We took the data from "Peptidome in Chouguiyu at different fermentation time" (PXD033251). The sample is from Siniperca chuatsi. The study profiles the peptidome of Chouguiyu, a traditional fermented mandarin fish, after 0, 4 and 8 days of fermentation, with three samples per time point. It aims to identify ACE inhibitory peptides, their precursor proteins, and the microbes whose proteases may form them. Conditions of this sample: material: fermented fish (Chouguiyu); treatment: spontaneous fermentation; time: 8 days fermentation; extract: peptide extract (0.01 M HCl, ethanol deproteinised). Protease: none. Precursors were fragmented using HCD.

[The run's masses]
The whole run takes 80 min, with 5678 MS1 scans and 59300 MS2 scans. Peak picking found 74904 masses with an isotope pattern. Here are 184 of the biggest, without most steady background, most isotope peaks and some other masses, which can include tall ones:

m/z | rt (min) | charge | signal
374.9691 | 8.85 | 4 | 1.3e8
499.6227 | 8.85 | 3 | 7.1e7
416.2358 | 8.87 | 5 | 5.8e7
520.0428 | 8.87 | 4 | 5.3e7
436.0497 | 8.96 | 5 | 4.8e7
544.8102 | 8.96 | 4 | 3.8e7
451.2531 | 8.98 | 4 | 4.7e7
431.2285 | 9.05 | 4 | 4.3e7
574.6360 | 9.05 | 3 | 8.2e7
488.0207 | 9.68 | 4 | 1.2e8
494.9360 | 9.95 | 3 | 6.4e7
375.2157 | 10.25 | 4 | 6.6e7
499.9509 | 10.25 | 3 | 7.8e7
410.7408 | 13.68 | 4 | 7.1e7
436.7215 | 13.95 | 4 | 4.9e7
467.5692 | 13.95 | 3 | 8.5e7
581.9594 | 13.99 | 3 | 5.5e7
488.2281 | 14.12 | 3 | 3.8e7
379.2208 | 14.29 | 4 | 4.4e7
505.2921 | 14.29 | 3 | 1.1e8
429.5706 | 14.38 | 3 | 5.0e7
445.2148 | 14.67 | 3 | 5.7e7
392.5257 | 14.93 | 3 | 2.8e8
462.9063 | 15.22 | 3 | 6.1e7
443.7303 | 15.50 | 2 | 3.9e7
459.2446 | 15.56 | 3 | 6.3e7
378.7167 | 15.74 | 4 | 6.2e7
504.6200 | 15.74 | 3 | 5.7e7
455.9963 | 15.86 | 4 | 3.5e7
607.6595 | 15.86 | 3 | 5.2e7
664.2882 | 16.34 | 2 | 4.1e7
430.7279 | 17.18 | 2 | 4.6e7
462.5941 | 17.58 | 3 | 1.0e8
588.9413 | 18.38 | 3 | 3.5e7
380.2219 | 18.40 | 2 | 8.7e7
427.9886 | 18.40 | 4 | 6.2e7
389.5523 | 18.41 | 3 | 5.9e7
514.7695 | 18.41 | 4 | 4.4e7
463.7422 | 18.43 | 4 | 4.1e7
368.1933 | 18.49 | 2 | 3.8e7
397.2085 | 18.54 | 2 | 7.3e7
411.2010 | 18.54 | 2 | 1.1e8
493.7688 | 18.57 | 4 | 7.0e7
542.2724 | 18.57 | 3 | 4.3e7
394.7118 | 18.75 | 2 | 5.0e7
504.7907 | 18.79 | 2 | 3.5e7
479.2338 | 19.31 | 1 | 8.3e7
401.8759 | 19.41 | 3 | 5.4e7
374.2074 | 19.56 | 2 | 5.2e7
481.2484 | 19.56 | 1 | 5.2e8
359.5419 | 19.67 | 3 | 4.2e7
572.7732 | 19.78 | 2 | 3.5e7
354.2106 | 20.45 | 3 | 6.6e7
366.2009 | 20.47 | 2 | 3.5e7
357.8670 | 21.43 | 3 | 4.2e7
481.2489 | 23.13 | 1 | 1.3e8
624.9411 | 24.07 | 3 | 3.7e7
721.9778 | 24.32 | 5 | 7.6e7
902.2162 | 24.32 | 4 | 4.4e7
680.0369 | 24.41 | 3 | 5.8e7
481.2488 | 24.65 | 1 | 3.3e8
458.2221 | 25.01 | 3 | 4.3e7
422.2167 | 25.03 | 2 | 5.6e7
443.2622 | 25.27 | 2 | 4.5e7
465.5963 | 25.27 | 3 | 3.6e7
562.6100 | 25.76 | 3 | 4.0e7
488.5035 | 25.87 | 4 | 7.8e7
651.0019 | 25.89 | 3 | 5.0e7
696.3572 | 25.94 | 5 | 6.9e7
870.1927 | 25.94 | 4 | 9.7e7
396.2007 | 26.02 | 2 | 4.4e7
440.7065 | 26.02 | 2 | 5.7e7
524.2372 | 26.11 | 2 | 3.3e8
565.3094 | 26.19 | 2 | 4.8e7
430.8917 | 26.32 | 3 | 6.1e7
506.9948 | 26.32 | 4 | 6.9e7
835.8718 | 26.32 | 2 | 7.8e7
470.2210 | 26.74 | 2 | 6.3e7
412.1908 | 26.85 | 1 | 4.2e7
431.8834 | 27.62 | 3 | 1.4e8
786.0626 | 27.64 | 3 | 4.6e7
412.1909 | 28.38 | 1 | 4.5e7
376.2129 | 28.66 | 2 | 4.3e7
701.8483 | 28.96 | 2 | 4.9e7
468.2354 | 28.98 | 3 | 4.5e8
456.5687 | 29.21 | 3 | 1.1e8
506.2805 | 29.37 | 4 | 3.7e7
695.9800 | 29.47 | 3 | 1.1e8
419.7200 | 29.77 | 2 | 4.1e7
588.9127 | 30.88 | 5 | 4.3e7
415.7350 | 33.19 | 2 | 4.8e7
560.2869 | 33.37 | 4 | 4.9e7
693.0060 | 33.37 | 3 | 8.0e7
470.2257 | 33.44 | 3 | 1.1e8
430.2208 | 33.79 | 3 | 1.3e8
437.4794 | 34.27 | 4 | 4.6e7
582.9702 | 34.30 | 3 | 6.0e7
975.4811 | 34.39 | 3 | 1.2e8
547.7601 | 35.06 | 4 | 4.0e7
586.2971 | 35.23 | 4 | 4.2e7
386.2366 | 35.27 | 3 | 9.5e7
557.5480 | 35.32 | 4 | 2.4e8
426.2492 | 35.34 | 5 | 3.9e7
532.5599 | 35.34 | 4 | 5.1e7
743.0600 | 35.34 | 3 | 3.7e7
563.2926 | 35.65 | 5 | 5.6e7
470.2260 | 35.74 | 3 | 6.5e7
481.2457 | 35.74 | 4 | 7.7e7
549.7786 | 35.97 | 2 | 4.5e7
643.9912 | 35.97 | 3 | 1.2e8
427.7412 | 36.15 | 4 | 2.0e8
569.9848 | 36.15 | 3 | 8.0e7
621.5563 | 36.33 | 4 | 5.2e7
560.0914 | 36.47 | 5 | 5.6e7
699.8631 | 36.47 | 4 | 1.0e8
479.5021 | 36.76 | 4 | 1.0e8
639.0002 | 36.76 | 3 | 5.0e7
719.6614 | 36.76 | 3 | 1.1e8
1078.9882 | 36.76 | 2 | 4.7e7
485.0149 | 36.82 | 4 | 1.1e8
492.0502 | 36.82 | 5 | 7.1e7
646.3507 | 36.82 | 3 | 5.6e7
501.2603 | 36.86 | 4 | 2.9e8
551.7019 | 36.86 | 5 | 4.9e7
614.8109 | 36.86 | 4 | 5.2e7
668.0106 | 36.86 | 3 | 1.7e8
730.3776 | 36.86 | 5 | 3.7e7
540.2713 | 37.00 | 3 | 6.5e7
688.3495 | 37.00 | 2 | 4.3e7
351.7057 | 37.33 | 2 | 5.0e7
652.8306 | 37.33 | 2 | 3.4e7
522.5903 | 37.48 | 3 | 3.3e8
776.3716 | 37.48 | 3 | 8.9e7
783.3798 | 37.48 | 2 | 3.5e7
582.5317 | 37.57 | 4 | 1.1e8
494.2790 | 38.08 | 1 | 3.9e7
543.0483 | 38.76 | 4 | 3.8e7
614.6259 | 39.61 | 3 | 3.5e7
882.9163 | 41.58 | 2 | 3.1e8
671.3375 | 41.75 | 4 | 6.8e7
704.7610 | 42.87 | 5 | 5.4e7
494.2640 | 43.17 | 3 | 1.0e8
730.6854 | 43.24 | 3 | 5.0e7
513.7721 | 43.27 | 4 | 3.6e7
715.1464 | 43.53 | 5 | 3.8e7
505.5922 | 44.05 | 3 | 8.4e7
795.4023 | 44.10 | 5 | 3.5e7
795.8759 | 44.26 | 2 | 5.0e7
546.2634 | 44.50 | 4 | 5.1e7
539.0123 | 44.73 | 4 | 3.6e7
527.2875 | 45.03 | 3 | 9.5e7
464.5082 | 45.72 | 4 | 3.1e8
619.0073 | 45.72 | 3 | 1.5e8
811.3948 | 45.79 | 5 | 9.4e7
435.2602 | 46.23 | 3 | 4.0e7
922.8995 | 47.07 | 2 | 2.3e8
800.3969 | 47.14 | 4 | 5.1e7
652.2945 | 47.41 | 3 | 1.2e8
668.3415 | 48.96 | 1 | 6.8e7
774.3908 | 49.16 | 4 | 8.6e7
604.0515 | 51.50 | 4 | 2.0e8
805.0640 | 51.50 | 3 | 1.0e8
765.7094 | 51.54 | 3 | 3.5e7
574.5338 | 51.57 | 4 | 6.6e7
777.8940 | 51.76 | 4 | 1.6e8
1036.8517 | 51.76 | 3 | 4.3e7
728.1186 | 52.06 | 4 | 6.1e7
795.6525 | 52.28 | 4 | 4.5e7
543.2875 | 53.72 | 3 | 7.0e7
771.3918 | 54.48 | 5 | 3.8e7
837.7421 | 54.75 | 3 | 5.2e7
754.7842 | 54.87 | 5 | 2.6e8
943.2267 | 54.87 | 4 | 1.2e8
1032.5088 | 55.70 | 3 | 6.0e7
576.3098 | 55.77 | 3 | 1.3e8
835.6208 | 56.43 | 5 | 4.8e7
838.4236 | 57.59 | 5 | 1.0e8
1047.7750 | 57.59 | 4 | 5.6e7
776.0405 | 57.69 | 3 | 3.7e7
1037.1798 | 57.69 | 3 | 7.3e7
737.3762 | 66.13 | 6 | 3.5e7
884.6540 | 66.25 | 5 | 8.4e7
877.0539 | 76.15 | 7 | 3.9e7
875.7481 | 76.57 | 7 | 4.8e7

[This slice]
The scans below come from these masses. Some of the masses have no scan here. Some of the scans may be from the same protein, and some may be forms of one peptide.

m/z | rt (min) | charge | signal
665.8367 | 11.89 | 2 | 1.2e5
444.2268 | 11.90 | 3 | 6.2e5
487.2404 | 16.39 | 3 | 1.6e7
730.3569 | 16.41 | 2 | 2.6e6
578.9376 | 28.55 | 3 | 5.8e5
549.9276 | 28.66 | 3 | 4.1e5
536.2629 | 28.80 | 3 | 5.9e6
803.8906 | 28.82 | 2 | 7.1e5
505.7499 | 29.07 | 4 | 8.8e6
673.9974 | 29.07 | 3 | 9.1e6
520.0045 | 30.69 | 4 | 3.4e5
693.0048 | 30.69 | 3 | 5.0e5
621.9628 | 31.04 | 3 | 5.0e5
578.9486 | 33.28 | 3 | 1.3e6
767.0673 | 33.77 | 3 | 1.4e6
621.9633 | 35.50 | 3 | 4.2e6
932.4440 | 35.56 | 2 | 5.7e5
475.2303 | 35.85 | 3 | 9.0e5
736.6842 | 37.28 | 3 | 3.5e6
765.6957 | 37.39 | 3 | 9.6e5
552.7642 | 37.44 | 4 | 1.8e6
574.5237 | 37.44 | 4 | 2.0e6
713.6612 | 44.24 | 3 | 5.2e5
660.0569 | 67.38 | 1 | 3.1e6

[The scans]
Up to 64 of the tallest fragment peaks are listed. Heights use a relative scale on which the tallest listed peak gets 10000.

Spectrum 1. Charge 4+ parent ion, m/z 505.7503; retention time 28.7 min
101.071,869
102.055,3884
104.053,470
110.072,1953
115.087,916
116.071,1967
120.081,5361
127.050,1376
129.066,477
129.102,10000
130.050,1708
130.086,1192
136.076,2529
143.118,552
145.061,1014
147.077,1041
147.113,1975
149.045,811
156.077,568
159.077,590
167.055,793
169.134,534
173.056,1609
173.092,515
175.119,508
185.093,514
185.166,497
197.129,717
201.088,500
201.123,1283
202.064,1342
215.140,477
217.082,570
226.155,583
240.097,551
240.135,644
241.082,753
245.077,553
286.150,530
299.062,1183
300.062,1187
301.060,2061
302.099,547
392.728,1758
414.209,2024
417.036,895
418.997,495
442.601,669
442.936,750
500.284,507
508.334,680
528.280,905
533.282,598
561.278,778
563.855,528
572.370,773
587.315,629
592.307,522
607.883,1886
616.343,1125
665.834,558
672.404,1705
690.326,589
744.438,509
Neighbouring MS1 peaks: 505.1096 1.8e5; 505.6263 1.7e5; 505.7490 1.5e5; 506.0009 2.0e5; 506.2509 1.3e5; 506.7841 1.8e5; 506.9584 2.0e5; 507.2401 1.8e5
Best hit: REQFEEEQEAKAELQR [90%]
Fragment assignments: 101.07: imm. Q, 102.06: imm. E, 120.08: imm. F, 175.12: y1+, 286.15: b2+, 414.21: b3+, 528.28: y4-NH3+, 533.28: a4+, 561.28: b4+, 592.31: y10-H2O++, 616.34: y5+, 665.83: y11++, 690.33: b5+, 744.44: y6+

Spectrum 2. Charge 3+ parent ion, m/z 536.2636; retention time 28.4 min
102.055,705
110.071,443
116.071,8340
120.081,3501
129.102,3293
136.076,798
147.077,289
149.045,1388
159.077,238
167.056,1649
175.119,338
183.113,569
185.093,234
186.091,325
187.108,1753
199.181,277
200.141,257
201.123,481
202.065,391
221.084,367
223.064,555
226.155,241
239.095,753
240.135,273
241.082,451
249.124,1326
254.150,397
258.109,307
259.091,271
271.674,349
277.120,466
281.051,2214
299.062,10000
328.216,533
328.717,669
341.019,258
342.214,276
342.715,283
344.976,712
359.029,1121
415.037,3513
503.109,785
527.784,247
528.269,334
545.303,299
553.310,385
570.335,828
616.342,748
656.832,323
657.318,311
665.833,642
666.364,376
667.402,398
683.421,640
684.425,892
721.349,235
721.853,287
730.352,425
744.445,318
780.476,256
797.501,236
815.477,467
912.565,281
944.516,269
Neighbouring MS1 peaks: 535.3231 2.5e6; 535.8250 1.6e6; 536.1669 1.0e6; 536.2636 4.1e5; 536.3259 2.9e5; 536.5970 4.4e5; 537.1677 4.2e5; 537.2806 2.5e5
Against scan 1, this peptide measures about 413.20 Da lighter. Shared peaks include that scan's y1+, y5+, y6+ and y11++. Shifted by that mass: scan 1's b5+ to 277.12 (b2+ here).
Best hit: FEEEQEAKAELQR [99%]
Fragment assignments: 102.06: imm. E, 120.08: imm. F, 175.12: y1+, 249.12: a2+, 277.12: b2+, 527.78: y9-H2O++, 528.27: y4-NH3+, 545.30: y4+, 616.34: y5+, 656.83: y11-H2O++, 657.32: y11-NH3++, 665.83: y11++, 721.35: y12-H2O++, 721.85: y12-NH3++, 730.35: y12++, 744.45: y6+, 815.48: y7+, 944.52: y8+

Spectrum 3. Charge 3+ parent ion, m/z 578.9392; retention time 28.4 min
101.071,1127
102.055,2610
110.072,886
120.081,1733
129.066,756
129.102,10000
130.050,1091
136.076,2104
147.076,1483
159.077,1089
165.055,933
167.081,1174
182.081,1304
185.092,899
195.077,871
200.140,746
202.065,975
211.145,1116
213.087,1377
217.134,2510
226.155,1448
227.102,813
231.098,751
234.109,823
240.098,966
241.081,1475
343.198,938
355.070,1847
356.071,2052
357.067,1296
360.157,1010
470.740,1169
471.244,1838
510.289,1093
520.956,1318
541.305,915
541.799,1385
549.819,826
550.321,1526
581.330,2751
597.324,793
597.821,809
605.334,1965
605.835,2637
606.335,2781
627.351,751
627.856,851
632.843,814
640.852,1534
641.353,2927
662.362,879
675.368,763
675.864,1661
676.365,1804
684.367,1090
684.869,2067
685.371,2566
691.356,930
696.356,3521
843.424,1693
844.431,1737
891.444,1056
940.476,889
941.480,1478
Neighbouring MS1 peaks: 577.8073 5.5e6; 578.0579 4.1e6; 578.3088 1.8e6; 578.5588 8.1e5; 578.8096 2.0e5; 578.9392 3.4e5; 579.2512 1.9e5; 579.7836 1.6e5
Best hit: EEEQEAKAELQRGMS [60%]
Fragment assignments: 101.07: imm. Q, 102.06: a1+, 231.10: a2+, 241.08: b2-H2O+, 691.36: y6+, 891.44: y8+

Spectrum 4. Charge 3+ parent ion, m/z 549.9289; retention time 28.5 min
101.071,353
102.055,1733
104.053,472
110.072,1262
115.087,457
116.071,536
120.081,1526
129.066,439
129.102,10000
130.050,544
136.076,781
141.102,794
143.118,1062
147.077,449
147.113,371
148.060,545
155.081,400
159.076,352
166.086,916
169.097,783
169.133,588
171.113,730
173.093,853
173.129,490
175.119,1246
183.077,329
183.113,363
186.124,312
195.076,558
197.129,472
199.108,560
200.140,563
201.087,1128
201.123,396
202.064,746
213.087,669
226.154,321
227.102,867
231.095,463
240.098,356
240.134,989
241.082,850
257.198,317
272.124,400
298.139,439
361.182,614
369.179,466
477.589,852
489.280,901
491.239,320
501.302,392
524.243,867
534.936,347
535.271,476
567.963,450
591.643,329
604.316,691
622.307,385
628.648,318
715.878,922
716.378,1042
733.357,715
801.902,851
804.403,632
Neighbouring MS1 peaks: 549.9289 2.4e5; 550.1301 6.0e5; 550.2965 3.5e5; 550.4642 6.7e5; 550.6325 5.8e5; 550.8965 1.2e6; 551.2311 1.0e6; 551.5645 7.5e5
Best hit: EEEQEAKAELQRGM [90%]
Fragment assignments: 101.07: imm. Q, 102.06: a1+, 104.05: imm. M, 231.10: a2+, 241.08: b2-H2O+, 491.24: y4+, 604.32: y5+, 622.31: y11-NH3++, 733.36: y6+, 804.40: y7+

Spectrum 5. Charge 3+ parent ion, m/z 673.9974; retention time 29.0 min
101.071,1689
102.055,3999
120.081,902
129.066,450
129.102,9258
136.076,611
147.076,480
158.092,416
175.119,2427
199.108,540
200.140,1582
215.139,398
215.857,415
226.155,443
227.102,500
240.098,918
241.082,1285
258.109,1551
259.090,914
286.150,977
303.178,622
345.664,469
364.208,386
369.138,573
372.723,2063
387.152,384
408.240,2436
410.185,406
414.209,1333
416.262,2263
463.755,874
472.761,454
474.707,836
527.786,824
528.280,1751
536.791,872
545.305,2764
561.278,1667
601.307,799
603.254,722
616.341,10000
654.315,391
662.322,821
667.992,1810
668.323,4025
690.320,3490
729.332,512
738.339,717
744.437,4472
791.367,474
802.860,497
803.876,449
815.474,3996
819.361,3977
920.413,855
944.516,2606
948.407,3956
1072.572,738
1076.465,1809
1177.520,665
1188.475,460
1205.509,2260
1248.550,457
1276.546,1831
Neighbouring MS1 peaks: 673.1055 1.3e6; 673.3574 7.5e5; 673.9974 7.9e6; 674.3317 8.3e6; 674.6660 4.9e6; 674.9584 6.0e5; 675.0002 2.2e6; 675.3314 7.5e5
Same neutral mass as scan 1, in a different charge state and at about the same time. The peaks in common include scan 1's b2+, b3+, b4+, b5+, y1+, y5+ and y6+.
Best hit: REQFEEEQEAKAELQR [99%]
Fragment assignments: 101.07: imm. Q, 102.06: imm. E, 120.08: imm. F, 158.09: y1-NH3+, 175.12: y1+, 200.14: int AK, 240.10: int EQ-H2O, 241.08: int EE-H2O, 258.11: int EQ, 259.09: int EE, 286.15: b2+, 303.18: y2+, 345.66: b5++, 364.21: y6-NH3++, 369.14: int EEQ-H2O, 372.72: y6++, 387.15: int EEQ, 408.24: y7++, 410.19: b6++, 414.21: b3+, 416.26: y3+, 463.76: y8-H2O++, 472.76: y8++, 474.71: b7++, 527.79: y9-H2O++, 528.28: y4-NH3+, 536.79: y9++, 545.31: y4+, 561.28: b4+, 601.31: y10++, 603.25: b9++, 616.34: y5+, 662.32: a5+, 667.99: precursor-H2O+++, 668.32: precursor-NH3+++, 690.32: b5+, 729.33: b12-H2O++, 738.34: b12++, 744.44: y6+, 791.37: a6+, 802.86: b13++, 815.47: y7+, 819.36: b6+, 920.41: a7+, 944.52: y8+, 948.41: b7+, 1072.57: y9+, 1076.47: b8+, 1177.52: a9+, 1188.48: b9-NH3+, 1205.51: b9+, 1248.55: a10+, 1276.55: b10+

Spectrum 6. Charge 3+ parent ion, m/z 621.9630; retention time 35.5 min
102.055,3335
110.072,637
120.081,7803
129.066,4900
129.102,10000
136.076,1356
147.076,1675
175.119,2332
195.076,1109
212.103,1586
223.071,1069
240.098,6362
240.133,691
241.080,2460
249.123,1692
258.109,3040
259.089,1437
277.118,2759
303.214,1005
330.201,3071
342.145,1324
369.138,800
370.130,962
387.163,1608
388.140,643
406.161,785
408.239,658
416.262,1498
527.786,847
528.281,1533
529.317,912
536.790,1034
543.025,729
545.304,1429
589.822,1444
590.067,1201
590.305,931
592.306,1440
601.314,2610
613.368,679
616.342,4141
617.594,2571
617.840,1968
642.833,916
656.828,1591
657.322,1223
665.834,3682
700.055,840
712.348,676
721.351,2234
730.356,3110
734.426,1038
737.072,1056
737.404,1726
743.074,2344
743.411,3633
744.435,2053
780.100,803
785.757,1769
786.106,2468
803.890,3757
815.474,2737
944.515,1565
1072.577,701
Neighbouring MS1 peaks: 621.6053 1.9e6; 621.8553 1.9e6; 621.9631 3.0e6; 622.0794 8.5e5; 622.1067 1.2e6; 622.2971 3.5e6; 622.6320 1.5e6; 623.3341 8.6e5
Against scan 5, the neutral mass is about 156.10 Da lighter. Shared peaks include that scan's y5+, y6+, y7+, y7++, y8+, y9+, y9++ and y10++. Moved by the same mass: scan 5's b3+ to 258.11 (b2+ here).
Best hit: EQFEEEQEAKAELQR [99%]
Fragment assignments: 102.06: a1+, 120.08: imm. F, 175.12: y1+, 240.10: b2-H2O+, 241.08: b2-NH3+, 249.12: int FE-CO, 258.11: b2+, 277.12: int FE, 387.16: b3-H2O+, 406.16: int FEE, 408.24: y7++, 416.26: y3+, 527.79: y9-H2O++, 528.28: y4-NH3+, 536.79: y9++, 545.30: y4+, 592.31: y10-H2O++, 601.31: y10++, 616.34: y5+, 656.83: y11-H2O++, 657.32: y11-NH3++, 665.83: y11++, 721.35: y12-H2O++, 730.36: y12++, 744.44: y6+, 803.89: y13++, 815.47: y7+, 944.52: y8+, 1072.58: y9+

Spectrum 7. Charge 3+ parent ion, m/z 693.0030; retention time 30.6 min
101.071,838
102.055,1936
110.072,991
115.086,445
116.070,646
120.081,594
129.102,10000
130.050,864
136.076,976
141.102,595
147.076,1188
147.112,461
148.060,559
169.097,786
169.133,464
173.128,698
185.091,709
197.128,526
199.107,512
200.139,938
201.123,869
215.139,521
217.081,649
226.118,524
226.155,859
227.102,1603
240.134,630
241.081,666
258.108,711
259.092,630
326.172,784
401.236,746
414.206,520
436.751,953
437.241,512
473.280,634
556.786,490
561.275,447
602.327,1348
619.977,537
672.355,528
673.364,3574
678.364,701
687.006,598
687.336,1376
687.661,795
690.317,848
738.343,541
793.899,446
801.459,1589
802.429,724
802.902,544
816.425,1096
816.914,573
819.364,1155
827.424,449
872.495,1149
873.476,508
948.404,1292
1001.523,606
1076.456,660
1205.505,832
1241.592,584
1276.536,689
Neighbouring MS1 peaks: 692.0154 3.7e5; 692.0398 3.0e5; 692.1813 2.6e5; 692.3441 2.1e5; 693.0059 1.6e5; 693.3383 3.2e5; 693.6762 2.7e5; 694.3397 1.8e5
Against scan 1, the neutral mass is about 57.02 Da heavier. Recurring here: that scan's b3+, b4+ and b5+. Shifted by that mass: that scan's y5+ to 673.36 (y6+ here), y6+ to 801.46 (y7+ here).
Best hit: REQFEEEQEAKAELQRG [99%]
Fragment assignments: 101.07: imm. Q, 102.06: imm. E, 120.08: imm. F, 401.24: y7++, 414.21: b3+, 436.75: y8++, 473.28: y4+, 556.79: y10-NH3++, 561.28: b4+, 602.33: y5+, 673.36: y6+, 687.01: precursor-H2O+++, 687.34: precursor-NH3+++, 690.32: b5+, 738.34: b12++, 801.46: y7+, 819.36: b6+, 872.50: y8+, 948.40: b7+, 1001.52: y9+, 1076.46: b8+, 1205.51: b9+, 1241.59: y11-NH3+, 1276.54: b10+

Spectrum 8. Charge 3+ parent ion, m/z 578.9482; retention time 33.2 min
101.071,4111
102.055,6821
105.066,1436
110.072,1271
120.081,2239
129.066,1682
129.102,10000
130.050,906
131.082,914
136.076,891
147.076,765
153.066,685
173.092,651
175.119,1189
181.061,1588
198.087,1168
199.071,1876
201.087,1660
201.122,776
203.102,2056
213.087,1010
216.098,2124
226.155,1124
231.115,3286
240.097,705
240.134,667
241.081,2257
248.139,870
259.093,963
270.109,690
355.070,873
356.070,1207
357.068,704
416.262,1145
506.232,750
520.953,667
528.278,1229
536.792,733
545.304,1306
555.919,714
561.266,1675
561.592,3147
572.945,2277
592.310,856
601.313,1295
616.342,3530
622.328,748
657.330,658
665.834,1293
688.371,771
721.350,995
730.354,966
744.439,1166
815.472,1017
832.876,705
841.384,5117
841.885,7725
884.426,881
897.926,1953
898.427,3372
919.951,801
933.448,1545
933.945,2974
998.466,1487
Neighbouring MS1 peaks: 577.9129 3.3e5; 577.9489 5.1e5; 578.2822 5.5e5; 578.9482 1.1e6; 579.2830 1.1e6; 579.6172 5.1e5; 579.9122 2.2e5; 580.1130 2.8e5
Compared with scan 2, the neutral mass is about 128.05 Da heavier. The peaks in common include that scan's y1+, y4+, y5+, y6+, y7+, y11++ and y12++.
Best hit: QFEEEQEAKAELQR [99%]
Fragment assignments: 101.07: a1+, 102.06: imm. E, 120.08: imm. F, 175.12: y1+, 248.14: a2+, 416.26: y3+, 528.28: y4-NH3+, 536.79: y9++, 545.30: y4+, 572.95: precursor-H2O+++, 592.31: y10-H2O++, 601.31: y10++, 616.34: y5+, 665.83: y11++, 721.35: y12-H2O++, 730.35: y12++, 744.44: y6+, 815.47: y7+

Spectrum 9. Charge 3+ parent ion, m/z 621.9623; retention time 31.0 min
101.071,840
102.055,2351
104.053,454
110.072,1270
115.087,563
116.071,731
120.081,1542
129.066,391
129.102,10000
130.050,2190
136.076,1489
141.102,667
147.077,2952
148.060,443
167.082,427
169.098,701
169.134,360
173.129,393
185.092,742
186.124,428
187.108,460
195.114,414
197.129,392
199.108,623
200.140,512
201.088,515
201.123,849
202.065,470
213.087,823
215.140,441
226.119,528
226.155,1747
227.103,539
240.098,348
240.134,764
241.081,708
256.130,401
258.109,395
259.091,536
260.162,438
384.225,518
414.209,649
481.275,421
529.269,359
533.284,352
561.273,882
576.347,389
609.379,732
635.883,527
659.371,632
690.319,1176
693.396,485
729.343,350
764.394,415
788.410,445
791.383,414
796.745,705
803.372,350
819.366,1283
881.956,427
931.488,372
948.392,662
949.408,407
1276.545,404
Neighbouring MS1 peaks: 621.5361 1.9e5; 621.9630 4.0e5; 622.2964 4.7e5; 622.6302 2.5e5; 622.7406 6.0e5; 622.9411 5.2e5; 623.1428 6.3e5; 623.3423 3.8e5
Relative to scan 5, the neutral mass is about 156.11 Da lighter. Shared peaks include that scan's b3+, b4+, b5+, b6+, b7+ and b10+. Shifted by that mass: scan 5's y2+ to 147.08 (y1+ here), y3+ to 260.16 (y2+ here), y7+ to 659.37 (y6+ here), y8+ to 788.41 (y7+ here).
Best hit: REQFEEEQEAKAELQ [99%]
Fragment assignments: 101.07: imm. Q, 102.06: imm. E, 120.08: imm. F, 129.07: y1-H2O+, 130.05: y1-NH3+, 147.08: y1+, 260.16: y2+, 414.21: b3+, 533.28: a4+, 561.27: b4+, 659.37: y6+, 690.32: b5+, 729.34: b12-H2O++, 788.41: y7+, 819.37: b6+, 948.39: b7+, 1276.55: b10+

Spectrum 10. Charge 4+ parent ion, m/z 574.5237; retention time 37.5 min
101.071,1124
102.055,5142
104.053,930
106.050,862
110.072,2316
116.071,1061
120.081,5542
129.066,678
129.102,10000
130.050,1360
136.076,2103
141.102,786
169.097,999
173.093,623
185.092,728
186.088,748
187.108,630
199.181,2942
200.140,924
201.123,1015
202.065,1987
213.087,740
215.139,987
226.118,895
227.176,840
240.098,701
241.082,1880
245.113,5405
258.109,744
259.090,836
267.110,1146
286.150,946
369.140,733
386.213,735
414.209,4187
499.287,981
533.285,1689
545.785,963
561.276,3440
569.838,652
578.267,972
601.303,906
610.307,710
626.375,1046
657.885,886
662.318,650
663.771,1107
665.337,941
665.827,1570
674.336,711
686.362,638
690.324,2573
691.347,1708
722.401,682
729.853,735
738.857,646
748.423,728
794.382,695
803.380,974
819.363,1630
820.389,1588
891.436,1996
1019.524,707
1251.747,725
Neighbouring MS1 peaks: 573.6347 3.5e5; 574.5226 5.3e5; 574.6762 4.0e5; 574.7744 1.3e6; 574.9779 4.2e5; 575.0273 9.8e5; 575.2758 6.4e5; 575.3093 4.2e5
Compared with scan 7, the neutral mass is about 218.08 Da heavier. The peaks in common include scan 7's b3+, b4+, b5+ and b6+. Moved by the same mass, divided by the ion's charge: that scan's y4+ to 691.35 (y6+ here), y5+ to 820.39 (y7+ here), y6+ to 891.44 (y8+ here), y7+ to 1019.52 (y9+ here), y8++ to 545.79 (y10++ here).
Best hit: REQFEEEQEAKAELQRGMS [99%]
Fragment assignments: 101.07: imm. Q, 102.06: imm. E, 104.05: imm. M, 106.05: y1+, 120.08: imm. F, 286.15: b2+, 386.21: a3+, 414.21: b3+, 533.29: a4+, 545.79: y10++, 561.28: b4+, 578.27: y5+, 601.30: y11-H2O++, 610.31: y11++, 665.34: y12-H2O++, 665.83: y12-NH3++, 674.34: y12++, 690.32: b5+, 691.35: y6+, 729.85: y13-H2O++, 738.86: y13++, 794.38: y14-H2O++, 803.38: y14++, 819.36: b6+, 820.39: y7+, 891.44: y8+, 1019.52: y9+

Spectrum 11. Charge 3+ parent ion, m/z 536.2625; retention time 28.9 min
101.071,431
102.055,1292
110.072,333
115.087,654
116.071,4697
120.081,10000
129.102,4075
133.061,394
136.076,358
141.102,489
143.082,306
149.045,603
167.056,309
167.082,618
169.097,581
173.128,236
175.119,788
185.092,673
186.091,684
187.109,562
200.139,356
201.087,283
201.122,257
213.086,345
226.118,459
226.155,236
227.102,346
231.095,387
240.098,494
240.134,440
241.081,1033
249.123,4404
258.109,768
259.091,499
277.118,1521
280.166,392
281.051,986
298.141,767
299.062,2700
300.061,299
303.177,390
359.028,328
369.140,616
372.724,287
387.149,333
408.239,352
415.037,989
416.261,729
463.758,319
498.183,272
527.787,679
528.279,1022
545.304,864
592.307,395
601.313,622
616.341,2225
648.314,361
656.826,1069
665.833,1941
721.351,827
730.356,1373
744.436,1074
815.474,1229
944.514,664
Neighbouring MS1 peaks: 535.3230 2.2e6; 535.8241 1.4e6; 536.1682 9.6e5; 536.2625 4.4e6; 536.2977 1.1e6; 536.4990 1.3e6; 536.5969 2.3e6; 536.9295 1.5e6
The same precursor as scan 2 and at about the same time. Shared peaks include that scan's y1+, y4+, y5+, y6+, y7+, y8+, y11++ and y12++.
Best hit: FEEEQEAKAELQR [99%]
Fragment assignments: 101.07: imm. Q, 102.06: imm. E, 120.08: imm. F, 175.12: y1+, 200.14: int AK, 201.09: int EA, 240.10: int EQ-H2O, 241.08: int EE-H2O, 249.12: a2+, 258.11: int EQ, 259.09: int EE, 277.12: b2+, 303.18: y2+, 369.14: int EEQ-H2O, 372.72: y6++, 387.15: int EEQ, 408.24: y7++, 416.26: y3+, 463.76: y8-H2O++, 527.79: y9-H2O++, 528.28: y4-NH3+, 545.30: y4+, 592.31: y10-H2O++, 601.31: y10++, 616.34: y5+, 656.83: y11-H2O++, 665.83: y11++, 721.35: y12-H2O++, 730.36: y12++, 744.44: y6+, 815.47: y7+, 944.51: y8+

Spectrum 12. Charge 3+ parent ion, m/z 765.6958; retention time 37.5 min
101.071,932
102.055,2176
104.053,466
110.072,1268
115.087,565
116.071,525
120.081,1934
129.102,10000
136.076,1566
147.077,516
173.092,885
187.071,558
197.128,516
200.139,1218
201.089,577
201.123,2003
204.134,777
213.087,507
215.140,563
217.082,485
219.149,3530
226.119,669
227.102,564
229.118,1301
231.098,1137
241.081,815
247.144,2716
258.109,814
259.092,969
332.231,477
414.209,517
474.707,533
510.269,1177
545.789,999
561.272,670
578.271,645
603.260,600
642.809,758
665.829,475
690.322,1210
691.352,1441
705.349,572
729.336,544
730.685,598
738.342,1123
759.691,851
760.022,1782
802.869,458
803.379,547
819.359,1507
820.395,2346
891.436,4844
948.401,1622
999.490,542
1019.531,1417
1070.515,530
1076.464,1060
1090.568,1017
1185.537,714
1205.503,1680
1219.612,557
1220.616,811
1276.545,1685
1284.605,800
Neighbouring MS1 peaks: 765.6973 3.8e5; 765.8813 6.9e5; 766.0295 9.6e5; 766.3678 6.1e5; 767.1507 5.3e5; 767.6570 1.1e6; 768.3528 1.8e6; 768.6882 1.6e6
Same neutral mass as scan 10, in a different charge state and at about the same time. Shared peaks include scan 10's b6+, y5+, y6+, y7+, y8+, y9+, y10++ and y14++.
Best hit: REQFEEEQEAKAELQRGMS [99%]
Fragment assignments: 101.07: imm. Q, 102.06: imm. E, 104.05: imm. M, 120.08: imm. F, 173.09: int EA-CO, 200.14: int AK, 201.09: int EA, 231.10: int EE-CO, 241.08: int EE-H2O, 258.11: int EQ, 259.09: int EE, 414.21: b3+, 474.71: b7++, 510.27: y9++, 545.79: y10++, 561.27: b4+, 578.27: y5+, 603.26: b9++, 665.83: y12-NH3++, 690.32: b5+, 691.35: y6+, 729.34: b12-H2O++, 738.34: b12++, 759.69: precursor-H2O+++, 760.02: precursor-NH3+++, 802.87: b13++, 803.38: y14++, 819.36: b6+, 820.40: y7+, 891.44: y8+, 948.40: b7+, 1019.53: y9+, 1076.46: b8+, 1090.57: y10+, 1205.50: b9+, 1219.61: y11+, 1220.62: y11+ isotope, 1276.55: b10+

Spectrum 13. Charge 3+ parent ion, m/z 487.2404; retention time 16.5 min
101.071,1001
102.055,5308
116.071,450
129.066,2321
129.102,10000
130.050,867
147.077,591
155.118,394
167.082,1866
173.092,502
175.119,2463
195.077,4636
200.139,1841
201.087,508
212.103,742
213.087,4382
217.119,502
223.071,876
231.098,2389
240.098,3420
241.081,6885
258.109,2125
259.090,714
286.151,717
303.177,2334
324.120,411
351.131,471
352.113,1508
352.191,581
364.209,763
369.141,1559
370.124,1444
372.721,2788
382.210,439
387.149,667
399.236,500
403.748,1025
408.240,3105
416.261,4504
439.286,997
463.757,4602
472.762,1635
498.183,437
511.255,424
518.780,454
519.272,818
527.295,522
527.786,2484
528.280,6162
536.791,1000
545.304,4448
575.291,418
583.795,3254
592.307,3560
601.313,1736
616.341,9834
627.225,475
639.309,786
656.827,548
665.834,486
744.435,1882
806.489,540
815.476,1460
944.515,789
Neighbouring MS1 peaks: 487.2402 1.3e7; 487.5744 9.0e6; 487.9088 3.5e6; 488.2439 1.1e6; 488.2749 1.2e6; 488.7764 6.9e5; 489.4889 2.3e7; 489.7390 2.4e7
Against scan 11, the neutral mass is about 147.07 Da lighter. Recurring here: that scan's y5+, y6+, y6++, y7+, y7++, y8+, y10++ and y11++.
Best hit: EEEQEAKAELQR [99%]
Fragment assignments: 101.07: imm. Q, 102.06: a1+, 173.09: int EA-CO, 175.12: y1+, 200.14: int AK, 201.09: int EA, 231.10: a2+, 240.10: int EQ-H2O, 241.08: b2-H2O+, 258.11: int EQ, 259.09: b2+, 286.15: y2-NH3+, 303.18: y2+, 364.21: y6-NH3++, 369.14: int EEQ-H2O, 370.12: b3-H2O+, 372.72: y6++, 387.15: int EEQ, 399.24: y3-NH3+, 408.24: y7++, 416.26: y3+, 463.76: y8-H2O++, 472.76: y8++, 498.18: b4-H2O+, 527.30: y4-H2O+, 527.79: y9-H2O++, 528.28: y4-NH3+, 536.79: y9++, 545.30: y4+, 592.31: y10-H2O++, 601.31: y10++, 616.34: y5+, 627.23: b5-H2O+, 656.83: y11-H2O++, 665.83: y11++, 744.44: y6+, 815.48: y7+, 944.52: y8+

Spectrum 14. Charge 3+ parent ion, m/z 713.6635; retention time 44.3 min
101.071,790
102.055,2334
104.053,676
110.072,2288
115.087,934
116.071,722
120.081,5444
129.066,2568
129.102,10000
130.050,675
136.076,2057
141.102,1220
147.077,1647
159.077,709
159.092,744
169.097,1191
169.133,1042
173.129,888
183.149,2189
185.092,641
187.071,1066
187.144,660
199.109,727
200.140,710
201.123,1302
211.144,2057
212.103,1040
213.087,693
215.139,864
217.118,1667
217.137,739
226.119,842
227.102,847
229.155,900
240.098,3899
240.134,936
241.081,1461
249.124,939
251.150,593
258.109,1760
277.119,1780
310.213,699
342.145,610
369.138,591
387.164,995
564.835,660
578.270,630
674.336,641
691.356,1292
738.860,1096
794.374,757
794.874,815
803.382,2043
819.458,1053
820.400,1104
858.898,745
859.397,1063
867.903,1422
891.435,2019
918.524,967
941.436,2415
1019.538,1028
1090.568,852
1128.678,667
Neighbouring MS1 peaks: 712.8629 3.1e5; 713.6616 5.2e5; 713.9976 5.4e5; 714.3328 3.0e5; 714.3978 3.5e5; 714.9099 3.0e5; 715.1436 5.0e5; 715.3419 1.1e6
Against scan 12, the neutral mass is about 156.10 Da lighter. The peaks in common include that scan's y5+, y6+, y7+, y8+, y9+, y10+ and y14++. Shifted by that mass: scan 12's b3+ to 258.11 (b2+ here).
Best hit: EQFEEEQEAKAELQRGMS [99%]
Fragment assignments: 101.07: imm. Q, 102.06: a1+, 104.05: imm. M, 120.08: imm. F, 240.10: b2-H2O+, 241.08: b2-NH3+, 258.11: b2+, 387.16: b3-H2O+, 578.27: y5+, 674.34: y12++, 691.36: y6+, 738.86: y13++, 794.37: y14-H2O++, 794.87: y14-NH3++, 803.38: y14++, 820.40: y7+, 858.90: y15-H2O++, 859.40: y15-NH3++, 867.90: y15++, 891.44: y8+, 941.44: y16++, 1019.54: y9+, 1090.57: y10+

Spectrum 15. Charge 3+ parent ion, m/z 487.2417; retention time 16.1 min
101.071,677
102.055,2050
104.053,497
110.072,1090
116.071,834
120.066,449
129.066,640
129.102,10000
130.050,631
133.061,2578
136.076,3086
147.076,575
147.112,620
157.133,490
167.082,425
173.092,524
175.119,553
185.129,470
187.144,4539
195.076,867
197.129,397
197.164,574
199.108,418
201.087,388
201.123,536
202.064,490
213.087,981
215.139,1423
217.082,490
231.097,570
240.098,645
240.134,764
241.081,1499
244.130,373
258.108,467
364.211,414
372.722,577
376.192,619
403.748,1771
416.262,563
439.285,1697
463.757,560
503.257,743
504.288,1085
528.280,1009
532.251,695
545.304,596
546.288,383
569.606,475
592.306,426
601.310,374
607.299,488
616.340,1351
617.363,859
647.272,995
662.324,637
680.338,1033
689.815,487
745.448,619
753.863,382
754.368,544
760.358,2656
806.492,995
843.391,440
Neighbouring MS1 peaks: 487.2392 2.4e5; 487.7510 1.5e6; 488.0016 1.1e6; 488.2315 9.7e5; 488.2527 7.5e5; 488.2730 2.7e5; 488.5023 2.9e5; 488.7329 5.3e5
Same precursor as scan 13 and at about the same time. Recurring here: that scan's y1+, y3+, y4+, y5+, y6++ and y10++.
Best hit: EEEQEAKAELQR [99%]
Fragment assignments: 101.07: imm. Q, 102.06: a1+, 175.12: y1+, 231.10: a2+, 241.08: b2-H2O+, 364.21: y6-NH3++, 372.72: y6++, 416.26: y3+, 463.76: y8-H2O++, 528.28: y4-NH3+, 545.30: y4+, 592.31: y10-H2O++, 601.31: y10++, 616.34: y5+

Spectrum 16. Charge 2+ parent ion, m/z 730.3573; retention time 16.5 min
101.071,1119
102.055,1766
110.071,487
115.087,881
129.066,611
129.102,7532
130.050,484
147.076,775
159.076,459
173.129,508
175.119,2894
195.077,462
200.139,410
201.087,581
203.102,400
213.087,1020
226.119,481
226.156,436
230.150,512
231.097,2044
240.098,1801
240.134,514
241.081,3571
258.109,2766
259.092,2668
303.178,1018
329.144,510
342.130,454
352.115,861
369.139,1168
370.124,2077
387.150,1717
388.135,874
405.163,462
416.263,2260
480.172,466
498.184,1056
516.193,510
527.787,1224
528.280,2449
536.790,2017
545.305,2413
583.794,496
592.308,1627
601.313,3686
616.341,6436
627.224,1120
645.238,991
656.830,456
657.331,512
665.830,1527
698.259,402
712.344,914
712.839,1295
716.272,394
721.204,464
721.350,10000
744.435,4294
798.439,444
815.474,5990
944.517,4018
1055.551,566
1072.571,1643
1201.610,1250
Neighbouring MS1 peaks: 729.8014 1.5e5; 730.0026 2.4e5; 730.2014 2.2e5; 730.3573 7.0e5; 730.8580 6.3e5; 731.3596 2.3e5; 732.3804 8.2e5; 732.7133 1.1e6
Same neutral mass as scan 13, in a different charge state and at about the same time. Shared peaks include scan 13's y4+, y5+, y6+, y7+, y8+, y9++, y10++ and y11++.
Best hit: EEEQEAKAELQR [99%]
Fragment assignments: 101.07: imm. Q, 102.06: a1+, 175.12: y1+, 200.14: int AK, 201.09: int EA, 231.10: a2+, 240.10: int EQ-H2O, 241.08: b2-H2O+, 258.11: int EQ, 259.09: b2+, 303.18: y2+, 329.14: int QEA, 369.14: int EEQ-H2O, 370.12: b3-H2O+, 387.15: int EEQ, 388.14: b3+, 416.26: y3+, 498.18: b4-H2O+, 516.19: b4+, 527.79: y9-H2O++, 528.28: y4-NH3+, 536.79: y9++, 545.31: y4+, 592.31: y10-H2O++, 601.31: y10++, 616.34: y5+, 627.22: b5-H2O+, 645.24: b5+, 656.83: y11-H2O++, 657.33: y11-H2O++ isotope, 665.83: y11++, 698.26: b6-H2O+, 716.27: b6+, 721.35: precursor-H2O++, 744.44: y6+, 798.44: y7-NH3+, 815.47: y7+, 944.52: y8+, 1055.55: y9-NH3+, 1072.57: y9+, 1201.61: y10+

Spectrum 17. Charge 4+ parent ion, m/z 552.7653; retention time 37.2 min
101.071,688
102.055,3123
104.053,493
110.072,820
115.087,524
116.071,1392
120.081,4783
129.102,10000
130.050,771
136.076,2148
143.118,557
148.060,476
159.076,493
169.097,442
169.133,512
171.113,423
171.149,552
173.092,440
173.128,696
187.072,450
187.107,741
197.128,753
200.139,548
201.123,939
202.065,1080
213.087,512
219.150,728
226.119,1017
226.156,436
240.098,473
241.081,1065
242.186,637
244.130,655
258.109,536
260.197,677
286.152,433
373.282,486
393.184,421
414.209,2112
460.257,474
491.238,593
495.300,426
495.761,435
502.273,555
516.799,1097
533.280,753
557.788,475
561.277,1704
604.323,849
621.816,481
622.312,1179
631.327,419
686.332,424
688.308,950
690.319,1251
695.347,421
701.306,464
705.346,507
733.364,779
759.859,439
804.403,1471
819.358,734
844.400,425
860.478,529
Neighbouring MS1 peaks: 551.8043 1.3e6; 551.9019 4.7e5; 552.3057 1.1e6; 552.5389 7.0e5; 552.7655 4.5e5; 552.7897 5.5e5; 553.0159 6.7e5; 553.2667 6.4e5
Against scan 12, the neutral mass is about 87.03 Da lighter. Recurring here: that scan's b3+, b4+, b5+ and b6+. Moved by the same mass, divided by the ion's charge: scan 12's y5+ to 491.24 (y4+ here), y6+ to 604.32 (y5+ here), y7+ to 733.36 (y6+ here), y8+ to 804.40 (y7+ here), y10++ to 502.27 (y9++ here).
Best hit: REQFEEEQEAKAELQRGM [99%]
Fragment assignments: 101.07: imm. Q, 102.06: imm. E, 104.05: imm. M, 120.08: imm. F, 286.15: b2+, 414.21: b3+, 491.24: y4+, 502.27: y9++, 533.28: a4+, 557.79: y10-H2O++, 561.28: b4+, 604.32: y5+, 621.82: y11-H2O++, 622.31: y11-NH3++, 686.33: y12-H2O++, 690.32: b5+, 695.35: y12++, 733.36: y6+, 759.86: y13++, 804.40: y7+, 819.36: b6+

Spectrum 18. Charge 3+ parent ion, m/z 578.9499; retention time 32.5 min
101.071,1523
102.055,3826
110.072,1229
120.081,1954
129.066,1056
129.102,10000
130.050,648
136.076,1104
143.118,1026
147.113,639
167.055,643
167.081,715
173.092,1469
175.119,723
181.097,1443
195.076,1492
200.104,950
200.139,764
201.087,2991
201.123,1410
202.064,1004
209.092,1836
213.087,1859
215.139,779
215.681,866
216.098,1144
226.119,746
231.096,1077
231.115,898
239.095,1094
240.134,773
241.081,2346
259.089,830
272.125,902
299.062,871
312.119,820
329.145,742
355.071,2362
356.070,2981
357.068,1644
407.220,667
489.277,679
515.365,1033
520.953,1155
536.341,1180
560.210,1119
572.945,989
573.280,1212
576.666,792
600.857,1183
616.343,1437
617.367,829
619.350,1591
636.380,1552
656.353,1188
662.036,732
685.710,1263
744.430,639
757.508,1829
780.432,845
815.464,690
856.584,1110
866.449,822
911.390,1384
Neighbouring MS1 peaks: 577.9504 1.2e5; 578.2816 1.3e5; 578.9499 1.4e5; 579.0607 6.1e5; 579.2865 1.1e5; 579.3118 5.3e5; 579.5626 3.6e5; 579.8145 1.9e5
The same precursor as scan 8. The peaks in common include scan 8's y1+, y5+, y6+ and y7+.
Best hit: QFEEEQEAKAELQR [90%]
Fragment assignments: 101.07: a1+, 102.06: imm. E, 120.08: imm. F, 175.12: y1+, 572.95: precursor-H2O+++, 573.28: precursor-NH3+++, 616.34: y5+, 744.43: y6+, 815.46: y7+

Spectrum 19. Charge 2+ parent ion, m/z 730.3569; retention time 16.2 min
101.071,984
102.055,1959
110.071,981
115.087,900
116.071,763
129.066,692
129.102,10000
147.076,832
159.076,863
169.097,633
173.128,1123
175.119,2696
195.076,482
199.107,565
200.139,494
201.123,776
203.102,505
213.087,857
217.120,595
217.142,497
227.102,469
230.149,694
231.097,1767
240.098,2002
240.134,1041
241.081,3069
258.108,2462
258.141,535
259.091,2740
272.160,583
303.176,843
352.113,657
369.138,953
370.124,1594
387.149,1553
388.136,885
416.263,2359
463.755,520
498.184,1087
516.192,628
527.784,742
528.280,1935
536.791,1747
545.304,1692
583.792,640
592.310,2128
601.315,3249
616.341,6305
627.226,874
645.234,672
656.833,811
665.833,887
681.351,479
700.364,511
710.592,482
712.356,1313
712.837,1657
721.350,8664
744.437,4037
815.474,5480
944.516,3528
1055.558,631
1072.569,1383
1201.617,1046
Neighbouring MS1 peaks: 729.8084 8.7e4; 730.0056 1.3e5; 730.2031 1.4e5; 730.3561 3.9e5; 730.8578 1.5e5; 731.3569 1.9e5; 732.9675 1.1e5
The same neutral mass as scan 13, in a different charge state and at about the same time. The peaks in common include that scan's y4+, y5+, y6+, y7+, y8+, y9++, y10++ and y11++.
Best hit: EEEQEAKAELQR [99%]
Fragment assignments: 101.07: imm. Q, 102.06: a1+, 175.12: y1+, 200.14: int AK, 231.10: a2+, 240.10: int EQ-H2O, 241.08: b2-H2O+, 258.11: int EQ, 259.09: b2+, 303.18: y2+, 369.14: int EEQ-H2O, 370.12: b3-H2O+, 387.15: int EEQ, 388.14: b3+, 416.26: y3+, 463.76: y8-H2O++, 498.18: b4-H2O+, 516.19: b4+, 527.78: y9-H2O++, 528.28: y4-NH3+, 536.79: y9++, 545.30: y4+, 592.31: y10-H2O++, 601.32: y10++, 616.34: y5+, 627.23: b5-H2O+, 645.23: b5+, 656.83: y11-H2O++, 665.83: y11++, 721.35: precursor-H2O++, 744.44: y6+, 815.47: y7+, 944.52: y8+, 1055.56: y9-NH3+, 1072.57: y9+, 1201.62: y10+

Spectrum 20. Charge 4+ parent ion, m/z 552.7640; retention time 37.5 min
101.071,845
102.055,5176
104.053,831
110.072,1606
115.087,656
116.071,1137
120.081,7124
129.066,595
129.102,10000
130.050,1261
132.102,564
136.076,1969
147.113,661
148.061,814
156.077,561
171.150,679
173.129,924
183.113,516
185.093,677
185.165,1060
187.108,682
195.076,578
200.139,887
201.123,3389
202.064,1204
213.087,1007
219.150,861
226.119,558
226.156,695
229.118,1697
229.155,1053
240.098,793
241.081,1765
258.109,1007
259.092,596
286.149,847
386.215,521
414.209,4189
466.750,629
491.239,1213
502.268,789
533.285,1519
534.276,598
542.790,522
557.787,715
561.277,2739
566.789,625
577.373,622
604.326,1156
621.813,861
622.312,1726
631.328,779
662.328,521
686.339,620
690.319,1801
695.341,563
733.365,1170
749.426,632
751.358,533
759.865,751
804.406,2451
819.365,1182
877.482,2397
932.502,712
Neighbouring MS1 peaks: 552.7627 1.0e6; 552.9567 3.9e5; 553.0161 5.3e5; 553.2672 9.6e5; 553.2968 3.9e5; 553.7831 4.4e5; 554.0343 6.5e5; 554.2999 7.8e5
Same precursor as scan 17 and at about the same time. The peaks in common include scan 17's b6+, y4+, y5+, y6+, y7+, y9++, y12++ and y13++.
Best hit: REQFEEEQEAKAELQRGM [99%]
Fragment assignments: 101.07: imm. Q, 102.06: imm. E, 104.05: imm. M, 120.08: imm. F, 286.15: b2+, 386.22: a3+, 414.21: b3+, 466.75: y8++, 491.24: y4+, 502.27: y9++, 533.29: a4+, 557.79: y10-H2O++, 561.28: b4+, 566.79: y10++, 604.33: y5+, 621.81: y11-H2O++, 622.31: y11-NH3++, 662.33: a5+, 686.34: y12-H2O++, 690.32: b5+, 695.34: y12++, 733.37: y6+, 751.36: y13-NH3++, 759.87: y13++, 804.41: y7+, 819.37: b6+, 932.50: y8+

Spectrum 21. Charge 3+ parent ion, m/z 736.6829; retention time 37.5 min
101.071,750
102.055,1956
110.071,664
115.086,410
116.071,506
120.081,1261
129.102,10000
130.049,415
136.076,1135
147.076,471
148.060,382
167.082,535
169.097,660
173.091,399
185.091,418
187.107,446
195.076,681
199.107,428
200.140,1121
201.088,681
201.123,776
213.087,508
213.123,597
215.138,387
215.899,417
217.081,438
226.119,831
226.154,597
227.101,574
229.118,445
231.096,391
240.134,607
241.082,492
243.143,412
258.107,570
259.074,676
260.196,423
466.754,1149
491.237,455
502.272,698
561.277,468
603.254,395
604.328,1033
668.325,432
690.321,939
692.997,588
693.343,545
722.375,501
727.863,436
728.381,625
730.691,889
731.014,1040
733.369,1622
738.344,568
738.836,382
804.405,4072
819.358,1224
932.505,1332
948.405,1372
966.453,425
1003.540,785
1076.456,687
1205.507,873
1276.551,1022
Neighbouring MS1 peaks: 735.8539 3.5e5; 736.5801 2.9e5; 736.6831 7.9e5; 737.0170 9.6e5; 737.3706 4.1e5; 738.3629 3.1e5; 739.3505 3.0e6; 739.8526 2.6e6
Same neutral mass as scan 20, in a different charge state and at about the same time. Recurring here: scan 20's b6+, y4+, y5+, y6+, y7+, y8+, y8++ and y9++.
Best hit: REQFEEEQEAKAELQRGM [99%]
Fragment assignments: 101.07: imm. Q, 102.06: imm. E, 120.08: imm. F, 466.75: y8++, 491.24: y4+, 502.27: y9++, 561.28: b4+, 603.25: b9++, 604.33: y5+, 690.32: b5+, 730.69: precursor-H2O+++, 731.01: precursor-NH3+++, 733.37: y6+, 738.34: b12++, 804.41: y7+, 819.36: b6+, 932.51: y8+, 948.41: b7+, 1003.54: y9+, 1076.46: b8+, 1205.51: b9+, 1276.55: b10+

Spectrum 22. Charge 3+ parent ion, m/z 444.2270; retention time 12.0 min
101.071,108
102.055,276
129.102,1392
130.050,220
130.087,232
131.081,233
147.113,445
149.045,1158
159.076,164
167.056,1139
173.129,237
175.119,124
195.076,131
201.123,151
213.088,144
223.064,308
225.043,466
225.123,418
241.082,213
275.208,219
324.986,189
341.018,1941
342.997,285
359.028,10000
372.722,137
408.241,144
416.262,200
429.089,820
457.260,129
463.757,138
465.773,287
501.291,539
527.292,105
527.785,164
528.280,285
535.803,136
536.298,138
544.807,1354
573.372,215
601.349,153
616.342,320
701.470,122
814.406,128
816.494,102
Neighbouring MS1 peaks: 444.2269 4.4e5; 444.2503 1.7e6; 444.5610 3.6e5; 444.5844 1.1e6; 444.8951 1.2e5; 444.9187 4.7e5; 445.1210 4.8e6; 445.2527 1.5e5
Compared with scan 19, the neutral mass is about 129.04 Da lighter. Recurring here: scan 19's y1+, y3+ and y5+.
Best hit: EEQEAKAELQR [90%]
Fragment assignments: 101.07: imm. Q, 102.06: a1+, 175.12: y1+, 241.08: b2-H2O+, 372.72: y6++, 408.24: y7++, 416.26: y3+, 463.76: y8-H2O++, 527.29: y4-H2O+, 527.79: y9-H2O++, 528.28: y4-NH3+, 616.34: y5+

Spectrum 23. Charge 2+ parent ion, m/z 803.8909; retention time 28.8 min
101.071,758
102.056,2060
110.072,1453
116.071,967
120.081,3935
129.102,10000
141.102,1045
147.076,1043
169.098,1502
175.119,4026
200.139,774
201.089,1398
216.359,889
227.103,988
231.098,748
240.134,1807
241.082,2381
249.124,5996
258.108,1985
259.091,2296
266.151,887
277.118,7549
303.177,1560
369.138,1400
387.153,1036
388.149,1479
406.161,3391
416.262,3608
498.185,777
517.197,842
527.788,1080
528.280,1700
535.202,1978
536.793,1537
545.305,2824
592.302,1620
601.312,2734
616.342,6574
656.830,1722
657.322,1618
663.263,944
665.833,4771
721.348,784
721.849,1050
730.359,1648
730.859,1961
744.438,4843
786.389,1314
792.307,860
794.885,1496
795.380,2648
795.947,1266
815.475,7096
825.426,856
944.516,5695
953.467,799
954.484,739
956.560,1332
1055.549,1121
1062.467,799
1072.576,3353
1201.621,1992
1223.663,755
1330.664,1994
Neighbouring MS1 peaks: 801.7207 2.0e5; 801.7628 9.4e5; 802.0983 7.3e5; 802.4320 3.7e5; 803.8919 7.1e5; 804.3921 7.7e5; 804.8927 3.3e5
Same neutral mass as scan 11, at another charge and at about the same time. Recurring here: that scan's y4+, y5+, y6+, y7+, y8+, y10++, y11++ and y12++.
Best hit: FEEEQEAKAELQR [99%]
Fragment assignments: 101.07: imm. Q, 102.06: imm. E, 120.08: imm. F, 175.12: y1+, 200.14: int AK, 231.10: int EE-CO, 241.08: int EE-H2O, 249.12: a2+, 258.11: int EQ, 259.09: int EE, 277.12: b2+, 303.18: y2+, 369.14: int EEQ-H2O, 387.15: int EEQ, 388.15: b3-H2O+, 406.16: b3+, 416.26: y3+, 517.20: b4-H2O+, 527.79: y9-H2O++, 528.28: y4-NH3+, 535.20: b4+, 536.79: y9++, 545.31: y4+, 592.30: y10-H2O++, 601.31: y10++, 616.34: y5+, 656.83: y11-H2O++, 657.32: y11-NH3++, 663.26: b5+, 665.83: y11++, 721.35: y12-H2O++, 721.85: y12-NH3++, 730.36: y12++, 730.86: y12++ isotope, 744.44: y6+, 792.31: b6+, 794.89: precursor-H2O++, 795.38: precursor-NH3++, 815.48: y7+, 944.52: y8+, 1055.55: y9-NH3+, 1062.47: b9+, 1072.58: y9+, 1201.62: y10+, 1330.66: y11+

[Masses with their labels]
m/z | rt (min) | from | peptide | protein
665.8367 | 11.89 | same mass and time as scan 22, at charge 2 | EEQEAKAELQR | Fast skeletal muscle myosin heavy chain isoform 3 (G0YU50)
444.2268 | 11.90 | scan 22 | EEQEAKAELQR | Fast skeletal muscle myosin heavy chain isoform 3 (G0YU50)
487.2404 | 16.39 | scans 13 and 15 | EEEQEAKAELQR | Fast skeletal muscle myosin heavy chain isoform 3 (G0YU50)
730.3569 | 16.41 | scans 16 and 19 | EEEQEAKAELQR | Fast skeletal muscle myosin heavy chain isoform 3 (G0YU50)
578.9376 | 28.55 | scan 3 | EEEQEAKAELQRGMS (uncertain) | Fast skeletal muscle myosin heavy chain isoform 3 (G0YU50), if the peptide is right
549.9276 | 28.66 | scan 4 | EEEQEAKAELQRGM | Fast skeletal muscle myosin heavy chain isoform 3 (G0YU50)
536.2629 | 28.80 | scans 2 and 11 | FEEEQEAKAELQR | Fast skeletal muscle myosin heavy chain isoform 3 (G0YU50)
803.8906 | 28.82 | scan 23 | FEEEQEAKAELQR | Fast skeletal muscle myosin heavy chain isoform 3 (G0YU50)
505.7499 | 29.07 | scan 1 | REQFEEEQEAKAELQR | Fast skeletal muscle myosin heavy chain isoform 3 (G0YU50)
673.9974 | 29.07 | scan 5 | REQFEEEQEAKAELQR | Fast skeletal muscle myosin heavy chain isoform 3 (G0YU50)
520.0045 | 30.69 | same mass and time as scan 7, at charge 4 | REQFEEEQEAKAELQRG | Fast skeletal muscle myosin heavy chain isoform 3 (G0YU50)
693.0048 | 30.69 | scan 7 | REQFEEEQEAKAELQRG | Fast skeletal muscle myosin heavy chain isoform 3 (G0YU50)
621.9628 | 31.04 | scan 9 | REQFEEEQEAKAELQ | Fast skeletal muscle myosin heavy chain isoform 3 (G0YU50)
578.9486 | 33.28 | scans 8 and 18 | QFEEEQEAKAELQR | Fast skeletal muscle myosin heavy chain isoform 3 (G0YU50)
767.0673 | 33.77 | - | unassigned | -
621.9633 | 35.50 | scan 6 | EQFEEEQEAKAELQR | Fast skeletal muscle myosin heavy chain isoform 3 (G0YU50)
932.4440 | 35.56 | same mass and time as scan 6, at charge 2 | EQFEEEQEAKAELQR | Fast skeletal muscle myosin heavy chain isoform 3 (G0YU50)
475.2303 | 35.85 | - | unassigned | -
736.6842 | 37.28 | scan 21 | REQFEEEQEAKAELQRGM | Fast skeletal muscle myosin heavy chain isoform 3 (G0YU50)
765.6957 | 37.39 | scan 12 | REQFEEEQEAKAELQRGMS | Fast skeletal muscle myosin heavy chain isoform 3 (G0YU50)
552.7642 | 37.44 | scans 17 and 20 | REQFEEEQEAKAELQRGM | Fast skeletal muscle myosin heavy chain isoform 3 (G0YU50)
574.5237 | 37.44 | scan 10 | REQFEEEQEAKAELQRGMS | Fast skeletal muscle myosin heavy chain isoform 3 (G0YU50)
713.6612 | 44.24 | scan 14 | EQFEEEQEAKAELQRGMS | Fast skeletal muscle myosin heavy chain isoform 3 (G0YU50)
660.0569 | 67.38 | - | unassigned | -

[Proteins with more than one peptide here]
- Scans 1, 2, 4, 5, 6, 7, 8, 9, 10, 11, 12, 13, 14, 15, 16, 17, 18, 19, 20, 21, 22 and 23: 12 peptides of Fast skeletal muscle myosin heavy chain isoform 3 (G0YU50, Siniperca chuatsi). These scans cover residues 1347-1365 of its 1937 residues. Scan 3 may belong here too.